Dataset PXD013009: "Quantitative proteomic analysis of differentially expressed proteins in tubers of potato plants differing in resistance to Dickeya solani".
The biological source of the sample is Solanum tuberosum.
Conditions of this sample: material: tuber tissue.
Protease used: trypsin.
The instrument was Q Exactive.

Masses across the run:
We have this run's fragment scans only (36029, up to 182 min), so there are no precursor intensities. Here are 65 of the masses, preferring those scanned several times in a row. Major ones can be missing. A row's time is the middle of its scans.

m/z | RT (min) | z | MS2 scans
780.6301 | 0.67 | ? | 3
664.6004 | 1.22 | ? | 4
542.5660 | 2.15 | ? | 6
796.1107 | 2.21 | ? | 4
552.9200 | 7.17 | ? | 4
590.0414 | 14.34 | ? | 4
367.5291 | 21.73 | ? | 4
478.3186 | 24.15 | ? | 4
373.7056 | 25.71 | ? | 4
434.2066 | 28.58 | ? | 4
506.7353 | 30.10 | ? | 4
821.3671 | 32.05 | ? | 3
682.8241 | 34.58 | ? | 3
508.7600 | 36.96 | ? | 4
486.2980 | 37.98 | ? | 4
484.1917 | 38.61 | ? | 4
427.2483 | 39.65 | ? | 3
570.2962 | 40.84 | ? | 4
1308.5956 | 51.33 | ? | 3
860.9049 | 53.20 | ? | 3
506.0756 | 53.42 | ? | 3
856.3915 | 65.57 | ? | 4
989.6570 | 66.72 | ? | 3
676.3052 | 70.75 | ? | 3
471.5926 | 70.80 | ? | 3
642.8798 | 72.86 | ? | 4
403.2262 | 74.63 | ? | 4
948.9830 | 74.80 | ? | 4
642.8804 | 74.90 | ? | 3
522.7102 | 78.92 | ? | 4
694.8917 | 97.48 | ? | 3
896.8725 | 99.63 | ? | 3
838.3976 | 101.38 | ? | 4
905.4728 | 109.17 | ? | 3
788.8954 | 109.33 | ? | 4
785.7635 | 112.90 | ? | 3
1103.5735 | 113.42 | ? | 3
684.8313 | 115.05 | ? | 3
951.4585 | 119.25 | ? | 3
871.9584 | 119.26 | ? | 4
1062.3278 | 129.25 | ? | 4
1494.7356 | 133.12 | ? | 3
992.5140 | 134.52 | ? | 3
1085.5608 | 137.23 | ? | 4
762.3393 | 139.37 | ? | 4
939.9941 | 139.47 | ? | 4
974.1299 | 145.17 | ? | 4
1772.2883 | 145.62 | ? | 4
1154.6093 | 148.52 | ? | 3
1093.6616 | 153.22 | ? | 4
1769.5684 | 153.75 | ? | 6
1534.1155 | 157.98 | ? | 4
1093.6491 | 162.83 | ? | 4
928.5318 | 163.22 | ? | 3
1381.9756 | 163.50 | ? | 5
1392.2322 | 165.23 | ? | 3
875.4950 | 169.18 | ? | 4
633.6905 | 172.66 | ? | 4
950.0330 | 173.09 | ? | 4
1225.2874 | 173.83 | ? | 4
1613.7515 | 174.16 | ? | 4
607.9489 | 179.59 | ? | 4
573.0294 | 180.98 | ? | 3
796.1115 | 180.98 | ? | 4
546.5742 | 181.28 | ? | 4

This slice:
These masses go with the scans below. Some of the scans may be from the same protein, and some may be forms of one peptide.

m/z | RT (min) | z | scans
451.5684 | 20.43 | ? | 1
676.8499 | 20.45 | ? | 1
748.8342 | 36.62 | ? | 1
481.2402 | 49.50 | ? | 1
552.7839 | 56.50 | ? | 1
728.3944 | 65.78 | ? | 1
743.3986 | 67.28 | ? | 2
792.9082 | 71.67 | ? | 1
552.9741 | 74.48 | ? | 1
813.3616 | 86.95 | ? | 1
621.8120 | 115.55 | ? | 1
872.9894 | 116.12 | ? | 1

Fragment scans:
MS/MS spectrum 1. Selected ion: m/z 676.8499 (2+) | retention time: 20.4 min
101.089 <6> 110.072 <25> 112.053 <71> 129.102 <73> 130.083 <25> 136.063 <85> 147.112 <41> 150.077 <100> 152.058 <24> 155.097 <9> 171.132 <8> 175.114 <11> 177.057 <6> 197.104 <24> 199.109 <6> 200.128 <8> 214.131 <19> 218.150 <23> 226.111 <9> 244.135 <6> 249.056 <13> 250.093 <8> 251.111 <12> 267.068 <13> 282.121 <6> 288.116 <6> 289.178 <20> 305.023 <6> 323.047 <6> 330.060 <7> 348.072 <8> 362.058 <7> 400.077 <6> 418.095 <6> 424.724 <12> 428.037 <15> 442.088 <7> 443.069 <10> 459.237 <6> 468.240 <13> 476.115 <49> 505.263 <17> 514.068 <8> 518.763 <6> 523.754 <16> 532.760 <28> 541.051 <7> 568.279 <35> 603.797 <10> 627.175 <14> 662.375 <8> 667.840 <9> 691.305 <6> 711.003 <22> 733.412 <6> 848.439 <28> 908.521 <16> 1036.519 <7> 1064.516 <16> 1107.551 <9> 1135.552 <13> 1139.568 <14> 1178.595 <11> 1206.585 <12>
Candidates, best first:
1. GRPLTHADSEAAK (99%)
Ions assigned: 129.102 -> y1-H2O; 147.112 -> y1; 568.279 -> b11^2; 532.760 -> b10^2; 848.439 -> b8; 110.072 -> H immonium; 197.104 -> b2-NH3; 218.150 -> y2; 214.131 -> b2; 505.263 -> y5; 1064.516 -> b10; 523.754 -> b10-H2O^2; 1139.568 -> y11; 468.240 -> b9^2; 1135.552 -> b11; 1206.585 -> b12; 424.724 -> b8^2; 1178.595 -> a12; 603.797 -> b12^2; 1107.551 -> a11; 667.840 -> precursor-H2O^2; 662.375 -> b6; 1036.519 -> a10; 459.237 -> b9-H2O^2; 733.412 -> b7

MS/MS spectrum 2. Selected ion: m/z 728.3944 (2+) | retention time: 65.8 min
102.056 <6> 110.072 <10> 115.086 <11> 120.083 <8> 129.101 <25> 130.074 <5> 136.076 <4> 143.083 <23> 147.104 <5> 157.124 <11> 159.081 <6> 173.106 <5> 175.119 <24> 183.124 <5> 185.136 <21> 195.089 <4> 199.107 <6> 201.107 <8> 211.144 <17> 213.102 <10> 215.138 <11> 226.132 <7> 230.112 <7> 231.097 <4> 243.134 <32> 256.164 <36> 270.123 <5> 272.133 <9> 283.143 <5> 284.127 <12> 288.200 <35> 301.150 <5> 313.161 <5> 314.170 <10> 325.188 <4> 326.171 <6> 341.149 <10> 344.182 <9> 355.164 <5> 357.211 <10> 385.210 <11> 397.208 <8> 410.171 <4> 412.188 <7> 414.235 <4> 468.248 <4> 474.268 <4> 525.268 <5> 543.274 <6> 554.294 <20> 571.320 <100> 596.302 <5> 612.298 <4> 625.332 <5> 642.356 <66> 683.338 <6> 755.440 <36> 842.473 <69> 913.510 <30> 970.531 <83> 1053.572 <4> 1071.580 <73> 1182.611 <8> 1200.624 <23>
Candidates, best first:
1. AALETGASLAPGELR (99%)
Ions assigned: 571.320 -> y5; 970.531 -> y10; 1071.580 -> y11; 842.473 -> y8; 642.356 -> y6; 256.164 -> b3; 755.440 -> y7; 288.200 -> y2; 243.134 -> internal LE; 913.510 -> y9; 175.119 -> y1; 1200.624 -> y12; 143.083 -> b2; 554.294 -> y5-NH3; 284.127 -> internal PGE; 115.086 -> a2; 215.138 -> internal LE-CO; 385.210 -> b4; 357.211 -> a4; 314.170 -> internal ALE; 344.182 -> internal LET; 1182.611 -> y12-H2O; 397.208 -> internal PGEL; 230.112 -> internal TGA; 326.171 -> internal LET-H2O; 683.338 -> b8-H2O; 102.056 -> E immonium; 543.274 -> b6; 625.332 -> y6-NH3; 596.302 -> b7-H2O; 355.164 -> internal APGE; 525.268 -> b6-H2O; 474.268 -> y4; 231.097 -> internal ET; 1053.572 -> y11-H2O; 468.248 -> b5-H2O

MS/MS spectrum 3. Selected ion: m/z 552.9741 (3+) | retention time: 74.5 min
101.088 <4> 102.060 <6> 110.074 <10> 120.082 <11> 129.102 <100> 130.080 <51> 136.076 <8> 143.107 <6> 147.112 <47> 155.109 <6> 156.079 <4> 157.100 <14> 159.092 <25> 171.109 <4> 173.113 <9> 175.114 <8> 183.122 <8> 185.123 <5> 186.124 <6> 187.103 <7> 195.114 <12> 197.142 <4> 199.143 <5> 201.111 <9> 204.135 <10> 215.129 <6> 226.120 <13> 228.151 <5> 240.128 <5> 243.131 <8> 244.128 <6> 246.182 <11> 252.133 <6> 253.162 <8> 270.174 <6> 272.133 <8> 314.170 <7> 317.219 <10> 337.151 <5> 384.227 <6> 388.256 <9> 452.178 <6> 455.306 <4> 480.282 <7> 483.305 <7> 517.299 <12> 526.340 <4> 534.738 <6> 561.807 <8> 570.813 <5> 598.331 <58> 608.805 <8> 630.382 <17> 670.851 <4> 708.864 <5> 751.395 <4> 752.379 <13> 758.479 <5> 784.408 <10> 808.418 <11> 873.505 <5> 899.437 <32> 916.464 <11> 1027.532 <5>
Candidates, best first:
1. LRNVDWDKLEAAVK (99%)
Ions assigned: 129.102 -> y1-H2O; 598.331 -> b5; 147.112 -> y1; 899.437 -> b7; 159.092 -> W immonium; 630.382 -> y6; 517.299 -> y5; 246.182 -> y2; 784.408 -> b6; 317.219 -> y3; 388.256 -> y4; 561.807 -> b9-H2O^2; 483.305 -> b4; 314.170 -> internal LEA; 758.479 -> y7; 1027.532 -> b8; 873.505 -> y8; 570.813 -> b9^2; 455.306 -> a4; 670.851 -> b11^2

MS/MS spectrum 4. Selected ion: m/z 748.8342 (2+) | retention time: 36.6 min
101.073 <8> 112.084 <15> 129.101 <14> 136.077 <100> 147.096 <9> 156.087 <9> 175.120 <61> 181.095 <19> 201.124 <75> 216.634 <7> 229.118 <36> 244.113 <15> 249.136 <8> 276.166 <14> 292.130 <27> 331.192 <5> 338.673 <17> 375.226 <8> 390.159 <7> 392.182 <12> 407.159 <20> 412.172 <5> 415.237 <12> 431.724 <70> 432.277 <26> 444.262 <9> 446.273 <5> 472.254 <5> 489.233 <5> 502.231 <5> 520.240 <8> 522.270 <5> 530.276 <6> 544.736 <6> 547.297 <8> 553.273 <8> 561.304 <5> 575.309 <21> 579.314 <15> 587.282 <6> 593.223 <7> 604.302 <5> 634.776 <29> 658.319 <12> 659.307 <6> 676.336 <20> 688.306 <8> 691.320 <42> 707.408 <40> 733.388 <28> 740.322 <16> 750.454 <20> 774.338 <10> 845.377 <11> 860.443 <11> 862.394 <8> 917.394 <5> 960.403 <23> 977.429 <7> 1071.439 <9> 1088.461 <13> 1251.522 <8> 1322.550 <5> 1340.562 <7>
Candidates, best first:
1. DIYQDADEDTRR (99%)
Ions assigned: 136.077 -> Y immonium; 201.124 -> a2; 175.120 -> y1; 691.320 -> y11^2; 229.118 -> b2; 634.776 -> y10^2; 292.130 -> internal YQ; 960.403 -> y8-NH3; 676.336 -> y5; 407.159 -> internal YQD; 740.322 -> precursor-NH3^2; 1088.461 -> y9-NH3; 392.182 -> b3; 658.319 -> y5-H2O; 415.237 -> y3-NH3; 845.377 -> y7-NH3; 774.338 -> y6-NH3; 547.297 -> y4; 1251.522 -> y10-NH3; 520.240 -> b4; 862.394 -> y7; 977.429 -> y8; 659.307 -> y5-NH3; 544.736 -> y9-NH3^2; 1322.550 -> b11; 502.231 -> b4-H2O

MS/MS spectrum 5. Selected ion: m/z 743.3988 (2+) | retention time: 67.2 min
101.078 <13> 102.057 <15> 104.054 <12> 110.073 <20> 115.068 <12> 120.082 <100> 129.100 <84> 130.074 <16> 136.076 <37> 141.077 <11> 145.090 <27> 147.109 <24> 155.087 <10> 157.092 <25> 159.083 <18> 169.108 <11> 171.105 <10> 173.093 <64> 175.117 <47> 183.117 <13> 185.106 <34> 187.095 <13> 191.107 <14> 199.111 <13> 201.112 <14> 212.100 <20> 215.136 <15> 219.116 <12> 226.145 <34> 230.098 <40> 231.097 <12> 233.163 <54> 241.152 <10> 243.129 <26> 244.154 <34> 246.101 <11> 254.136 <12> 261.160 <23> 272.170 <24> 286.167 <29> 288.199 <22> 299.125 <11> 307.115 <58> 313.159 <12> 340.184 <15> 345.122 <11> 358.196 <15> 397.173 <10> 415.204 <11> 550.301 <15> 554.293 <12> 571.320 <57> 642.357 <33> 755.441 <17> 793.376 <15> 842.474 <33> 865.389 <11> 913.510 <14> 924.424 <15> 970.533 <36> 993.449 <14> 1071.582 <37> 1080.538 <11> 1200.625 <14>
Candidates, best first:
1. TALETGASLAPGELR (99%)
Ions assigned: 173.093 -> b2; 571.320 -> y5; 175.117 -> y1; 1071.582 -> y11; 970.533 -> y10; 642.357 -> y6; 842.474 -> y8; 755.441 -> y7; 913.510 -> y9; 1200.625 -> y12; 554.293 -> y5-NH3

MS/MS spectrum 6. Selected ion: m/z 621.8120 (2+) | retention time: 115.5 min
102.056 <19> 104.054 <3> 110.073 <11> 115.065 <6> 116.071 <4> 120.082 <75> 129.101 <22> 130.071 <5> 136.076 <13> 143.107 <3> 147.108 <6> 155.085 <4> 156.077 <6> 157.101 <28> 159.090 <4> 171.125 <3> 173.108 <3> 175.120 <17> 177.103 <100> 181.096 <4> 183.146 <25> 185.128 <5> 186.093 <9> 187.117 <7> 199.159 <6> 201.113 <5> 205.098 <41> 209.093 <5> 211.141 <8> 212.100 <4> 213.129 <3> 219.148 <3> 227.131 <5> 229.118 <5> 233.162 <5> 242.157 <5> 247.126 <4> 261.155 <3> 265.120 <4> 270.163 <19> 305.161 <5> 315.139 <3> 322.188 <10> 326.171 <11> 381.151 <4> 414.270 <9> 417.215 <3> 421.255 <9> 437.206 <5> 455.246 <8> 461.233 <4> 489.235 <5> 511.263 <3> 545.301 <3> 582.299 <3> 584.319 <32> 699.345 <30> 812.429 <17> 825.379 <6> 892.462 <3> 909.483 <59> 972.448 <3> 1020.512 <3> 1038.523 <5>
Candidates, best first:
1. GFEPLDYVFR (99%)
Ions assigned: 177.103 -> a2; 120.082 -> F immonium; 909.483 -> y7; 205.098 -> b2; 584.319 -> y4; 699.345 -> y5; 102.056 -> E immonium; 812.429 -> y6; 175.120 -> y1; 136.076 -> Y immonium; 326.171 -> internal PLD; 322.188 -> y2; 421.255 -> y3; 455.246 -> y7^2; 1038.523 -> y8; 305.161 -> y2-NH3; 489.235 -> internal PLDY; 229.118 -> internal LD; 1020.512 -> y8-H2O; 892.462 -> y7-NH3

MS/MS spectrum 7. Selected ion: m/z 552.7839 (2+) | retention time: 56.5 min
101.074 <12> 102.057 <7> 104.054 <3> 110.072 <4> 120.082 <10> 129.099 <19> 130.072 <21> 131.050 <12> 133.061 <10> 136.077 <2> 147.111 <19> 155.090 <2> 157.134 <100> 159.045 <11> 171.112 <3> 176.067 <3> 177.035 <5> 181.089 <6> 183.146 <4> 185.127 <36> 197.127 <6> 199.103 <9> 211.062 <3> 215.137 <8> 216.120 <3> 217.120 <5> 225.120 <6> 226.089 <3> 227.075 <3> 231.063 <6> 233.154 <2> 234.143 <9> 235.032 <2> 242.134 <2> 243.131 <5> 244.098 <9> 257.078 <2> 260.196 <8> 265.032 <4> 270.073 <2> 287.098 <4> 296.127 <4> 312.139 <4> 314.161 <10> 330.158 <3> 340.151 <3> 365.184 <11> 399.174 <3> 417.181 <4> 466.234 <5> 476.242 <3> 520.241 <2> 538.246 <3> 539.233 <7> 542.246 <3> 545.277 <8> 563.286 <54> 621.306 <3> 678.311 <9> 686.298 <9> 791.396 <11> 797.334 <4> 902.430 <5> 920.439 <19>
Candidates, best first:
1. AIELDPTMSK (99%)
Ions assigned: 157.134 -> a2; 563.286 -> y5; 185.127 -> b2; 920.439 -> y8; 147.111 -> y1; 365.184 -> y3; 791.396 -> y7; 234.143 -> y2; 678.311 -> y6; 215.137 -> internal IE-CO; 545.277 -> y5-H2O; 243.131 -> internal IE; 902.430 -> y8-H2O; 466.234 -> y4; 217.120 -> y2-NH3; 417.181 -> internal PTMS; 104.054 -> M immonium

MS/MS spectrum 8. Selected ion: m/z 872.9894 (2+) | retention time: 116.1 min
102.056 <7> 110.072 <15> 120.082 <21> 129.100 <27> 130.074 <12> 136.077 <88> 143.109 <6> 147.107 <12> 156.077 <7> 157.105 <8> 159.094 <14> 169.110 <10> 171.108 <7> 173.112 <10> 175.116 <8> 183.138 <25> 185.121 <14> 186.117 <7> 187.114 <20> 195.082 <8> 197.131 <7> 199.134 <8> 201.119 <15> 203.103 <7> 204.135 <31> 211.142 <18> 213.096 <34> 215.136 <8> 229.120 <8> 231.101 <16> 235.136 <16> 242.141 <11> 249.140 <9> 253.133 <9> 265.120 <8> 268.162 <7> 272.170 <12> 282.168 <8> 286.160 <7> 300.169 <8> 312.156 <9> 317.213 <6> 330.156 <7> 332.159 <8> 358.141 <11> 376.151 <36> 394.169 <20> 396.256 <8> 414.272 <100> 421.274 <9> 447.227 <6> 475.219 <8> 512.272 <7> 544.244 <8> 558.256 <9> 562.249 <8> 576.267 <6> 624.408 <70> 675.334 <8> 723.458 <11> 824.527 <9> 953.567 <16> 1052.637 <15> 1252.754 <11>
Candidates, best first:
1. ETYVSLVETVPLPIGK (99%)
Ions assigned: 414.272 -> y4; 136.077 -> Y immonium; 624.408 -> y6; 376.151 -> b3-H2O; 204.135 -> y2; 231.101 -> b2; 953.567 -> y9; 1052.637 -> y10; 1252.754 -> y12; 824.527 -> y8; 229.120 -> internal VE; 562.249 -> b5-H2O; 675.334 -> b6-H2O; 265.120 -> internal TY; 475.219 -> b4-H2O; 102.056 -> a1; 203.103 -> a2; 197.131 -> internal VP

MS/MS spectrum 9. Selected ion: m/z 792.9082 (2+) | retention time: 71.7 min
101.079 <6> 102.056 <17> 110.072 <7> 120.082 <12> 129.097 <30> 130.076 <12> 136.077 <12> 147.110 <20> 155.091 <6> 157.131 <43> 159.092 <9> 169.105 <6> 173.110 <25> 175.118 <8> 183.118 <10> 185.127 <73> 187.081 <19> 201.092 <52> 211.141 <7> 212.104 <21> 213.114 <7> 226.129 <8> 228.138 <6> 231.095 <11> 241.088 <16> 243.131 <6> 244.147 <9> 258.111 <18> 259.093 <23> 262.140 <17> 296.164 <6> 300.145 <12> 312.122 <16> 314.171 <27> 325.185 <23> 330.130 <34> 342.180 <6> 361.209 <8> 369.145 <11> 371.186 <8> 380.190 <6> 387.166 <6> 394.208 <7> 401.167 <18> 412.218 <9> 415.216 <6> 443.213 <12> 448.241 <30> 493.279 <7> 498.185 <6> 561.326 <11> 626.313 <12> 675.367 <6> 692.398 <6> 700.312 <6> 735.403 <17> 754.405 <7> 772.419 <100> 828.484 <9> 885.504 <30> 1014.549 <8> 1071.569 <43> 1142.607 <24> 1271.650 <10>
Candidates, best first:
1. IAEEAGELPNLSVDK (99%)
Ions assigned: 772.419 -> y7; 185.127 -> b2; 1071.569 -> y10; 157.131 -> a2; 330.130 -> internal AEE; 448.241 -> y4; 885.504 -> y8; 314.171 -> b3; 1142.607 -> y11; 325.185 -> internal LPN; 259.093 -> internal EE; 212.104 -> internal PN; 401.167 -> internal AEEA; 102.056 -> E immonium; 262.140 -> y2; 312.122 -> internal AEE-H2O; 626.313 -> internal PNLSVD; 443.213 -> b4; 561.326 -> y5; 1271.650 -> y12; 412.218 -> internal PNLS; 361.209 -> y3; 1014.549 -> y9; 754.405 -> y7-H2O; 700.312 -> b7; 415.216 -> a4; 296.164 -> b3-H2O; 675.367 -> y6

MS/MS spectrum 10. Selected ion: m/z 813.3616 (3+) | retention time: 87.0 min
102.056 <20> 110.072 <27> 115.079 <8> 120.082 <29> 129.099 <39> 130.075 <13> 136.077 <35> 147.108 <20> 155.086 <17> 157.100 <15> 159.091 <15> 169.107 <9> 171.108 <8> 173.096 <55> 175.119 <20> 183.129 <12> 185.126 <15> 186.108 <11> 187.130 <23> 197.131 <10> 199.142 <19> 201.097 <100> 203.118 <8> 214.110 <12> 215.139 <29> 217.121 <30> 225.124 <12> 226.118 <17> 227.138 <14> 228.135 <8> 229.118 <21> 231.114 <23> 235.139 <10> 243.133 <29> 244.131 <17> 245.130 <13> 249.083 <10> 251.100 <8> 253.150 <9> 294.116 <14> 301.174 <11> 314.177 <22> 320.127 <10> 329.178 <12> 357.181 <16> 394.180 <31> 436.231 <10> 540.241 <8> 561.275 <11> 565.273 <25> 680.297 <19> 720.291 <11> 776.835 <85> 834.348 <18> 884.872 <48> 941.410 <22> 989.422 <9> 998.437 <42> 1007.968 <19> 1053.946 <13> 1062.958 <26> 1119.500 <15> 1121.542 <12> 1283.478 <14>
Candidates, best first:
1. AELENLTDLRPQGGC(+45.99)DDENFR (99%)
Ions assigned: 776.835 -> y13^2; 884.872 -> y15^2; 998.437 -> y17^2; 120.082 -> F immonium; 1062.958 -> y18^2; 565.273 -> y4; 941.410 -> y16^2; 102.056 -> E immonium; 175.119 -> y1; 680.297 -> y5; 834.348 -> y14^2; 1119.500 -> y19^2; 1283.478 -> y11; 1053.946 -> y18-H2O^2; 720.291 -> y12^2; 436.231 -> y3; 989.422 -> y17-H2O^2

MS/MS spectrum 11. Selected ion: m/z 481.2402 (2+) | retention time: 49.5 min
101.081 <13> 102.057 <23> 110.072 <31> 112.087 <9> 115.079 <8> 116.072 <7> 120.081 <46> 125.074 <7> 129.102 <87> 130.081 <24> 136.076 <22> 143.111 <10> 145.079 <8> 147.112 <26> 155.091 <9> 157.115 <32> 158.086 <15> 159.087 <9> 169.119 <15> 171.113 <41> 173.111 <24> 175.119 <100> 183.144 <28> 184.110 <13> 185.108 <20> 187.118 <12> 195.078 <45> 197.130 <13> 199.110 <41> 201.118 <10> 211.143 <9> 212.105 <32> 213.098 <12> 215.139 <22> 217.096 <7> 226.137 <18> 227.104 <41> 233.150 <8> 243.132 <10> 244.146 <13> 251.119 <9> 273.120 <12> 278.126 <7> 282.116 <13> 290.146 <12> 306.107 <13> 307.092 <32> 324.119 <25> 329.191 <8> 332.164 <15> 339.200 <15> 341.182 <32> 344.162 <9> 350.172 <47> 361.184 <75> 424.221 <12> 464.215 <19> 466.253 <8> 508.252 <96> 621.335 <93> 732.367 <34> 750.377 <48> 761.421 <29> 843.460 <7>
Candidates, best first:
1. NPELFADR (99%)
Ions assigned: 175.119 -> y1; 508.252 -> y4; 621.335 -> y5; 361.184 -> y3; 750.377 -> y6; 120.081 -> F immonium; 195.078 -> b2-NH3; 227.104 -> internal PE; 732.367 -> y6-H2O; 212.105 -> b2; 324.119 -> b3-NH3; 102.057 -> E immonium; 184.110 -> a2; 424.221 -> y7^2; 290.146 -> y2; 273.120 -> y2-NH3; 344.162 -> y3-NH3; 112.087 -> R-NH3 immonium

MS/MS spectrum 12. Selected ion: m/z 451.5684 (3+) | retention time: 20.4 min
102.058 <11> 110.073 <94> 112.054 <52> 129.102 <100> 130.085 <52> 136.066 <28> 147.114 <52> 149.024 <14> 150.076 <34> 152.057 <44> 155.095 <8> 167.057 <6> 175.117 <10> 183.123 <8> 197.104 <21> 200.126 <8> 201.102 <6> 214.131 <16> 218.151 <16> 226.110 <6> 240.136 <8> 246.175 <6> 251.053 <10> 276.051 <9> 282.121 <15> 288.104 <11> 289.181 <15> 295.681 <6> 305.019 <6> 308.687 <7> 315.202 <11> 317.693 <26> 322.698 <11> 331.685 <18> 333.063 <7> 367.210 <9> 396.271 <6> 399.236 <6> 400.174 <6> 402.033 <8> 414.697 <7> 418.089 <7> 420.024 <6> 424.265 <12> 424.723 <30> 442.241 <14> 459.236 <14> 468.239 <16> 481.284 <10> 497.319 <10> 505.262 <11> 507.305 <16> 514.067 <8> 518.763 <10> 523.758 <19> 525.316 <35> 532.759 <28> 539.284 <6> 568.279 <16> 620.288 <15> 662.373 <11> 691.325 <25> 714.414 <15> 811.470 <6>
The same neutral mass as scan 1, at another charge and at about the same time. Recurring here: scan 1's b6, b8^2, b9^2, b10^2, b11^2, y1, y2 and y5.
Candidates, best first:
1. GRPLTHADSEAAK (99%)
Ions assigned: 129.102 -> y1-H2O; 110.073 -> H immonium; 130.085 -> y1-NH3; 147.114 -> y1; 525.316 -> b5; 424.723 -> b8^2; 532.759 -> b10^2; 691.325 -> y7; 197.104 -> b2-NH3; 523.758 -> b10-H2O^2; 218.151 -> y2; 468.239 -> b9^2; 568.279 -> b11^2; 214.131 -> b2; 507.305 -> b5-H2O; 620.288 -> y6; 459.236 -> b9-H2O^2; 424.265 -> b4; 505.262 -> y5; 662.373 -> b6; 497.319 -> a5; 367.210 -> b7^2; 414.697 -> y8^2; 396.271 -> a4; 201.102 -> y4-NH3^2

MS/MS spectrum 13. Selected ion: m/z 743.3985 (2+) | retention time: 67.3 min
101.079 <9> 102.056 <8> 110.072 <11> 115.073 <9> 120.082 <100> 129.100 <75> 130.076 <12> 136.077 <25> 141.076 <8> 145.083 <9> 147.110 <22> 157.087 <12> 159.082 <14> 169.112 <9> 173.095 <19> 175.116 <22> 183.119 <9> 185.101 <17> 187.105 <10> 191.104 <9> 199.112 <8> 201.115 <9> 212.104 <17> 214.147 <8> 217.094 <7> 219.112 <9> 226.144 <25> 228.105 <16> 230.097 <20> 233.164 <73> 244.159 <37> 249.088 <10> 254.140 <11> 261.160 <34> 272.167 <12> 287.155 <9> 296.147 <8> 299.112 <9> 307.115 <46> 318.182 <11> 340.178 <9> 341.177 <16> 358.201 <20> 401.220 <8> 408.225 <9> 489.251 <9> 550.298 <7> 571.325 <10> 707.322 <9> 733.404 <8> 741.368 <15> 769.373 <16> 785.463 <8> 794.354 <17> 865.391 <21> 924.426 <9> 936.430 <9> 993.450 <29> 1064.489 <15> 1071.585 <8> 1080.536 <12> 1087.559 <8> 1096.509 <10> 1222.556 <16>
The same precursor as scan 5 and at about the same time. Recurring here: that scan's b2, y1, y5 and y11.
Candidates, best first:
1. TALETGASLAPGELR (90%)
Ions assigned: 175.116 -> y1; 173.095 -> b2; 571.325 -> y5; 102.056 -> E immonium; 1071.585 -> y11

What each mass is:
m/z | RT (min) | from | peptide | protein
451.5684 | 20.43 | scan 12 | GRPLTHADSEAAK | Uncharacterized protein (M1CEB0)
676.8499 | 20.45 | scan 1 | GRPLTHADSEAAK | Uncharacterized protein (M1CEB0)
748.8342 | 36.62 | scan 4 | DIYQDADEDTRR | Uncharacterized protein (A0ABQ7VIJ5)
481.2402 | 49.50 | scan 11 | NPELFADR | Uncharacterized protein (A0ABQ7VIJ5)
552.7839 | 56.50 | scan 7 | AIELDPTMSK | Uncharacterized protein (A0ABQ7VIJ5)
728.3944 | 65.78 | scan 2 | AALETGASLAPGELR | Uncharacterized protein (A0ABQ7VIJ5)
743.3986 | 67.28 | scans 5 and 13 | TALETGASLAPGELR | a variant or close relative of Uncharacterized protein (A0ABQ7VIJ5)
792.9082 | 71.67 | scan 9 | IAEEAGELPNLSVDK | Uncharacterized protein (A0ABQ7VIJ5)
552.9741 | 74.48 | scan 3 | LRNVDWDKLEAAVK | Uncharacterized protein (A0ABQ7VIJ5)
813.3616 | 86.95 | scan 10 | AELENLTDLRPQGGC(+45.99)DDENFR | Uncharacterized protein (M1CEB0)
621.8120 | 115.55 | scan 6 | GFEPLDYVFR | Uncharacterized protein (M1CEB0)
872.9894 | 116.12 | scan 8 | ETYVSLVETVPLPIGK | Uncharacterized protein (M1CEB0)

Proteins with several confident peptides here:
- Scans 1, 6, 8, 10 and 12: 4 peptides of Uncharacterized protein (LOC102579804, M1CEB0). These scans cover residues 10-30, 47-62, 87-99 and 110-119 of its 166 residues.
- Scans 2, 3, 4, 5, 7, 9, 11 and 13: 7 peptides of Uncharacterized protein (KY290_019859, A0ABQ7VIJ5) or of its close relatives.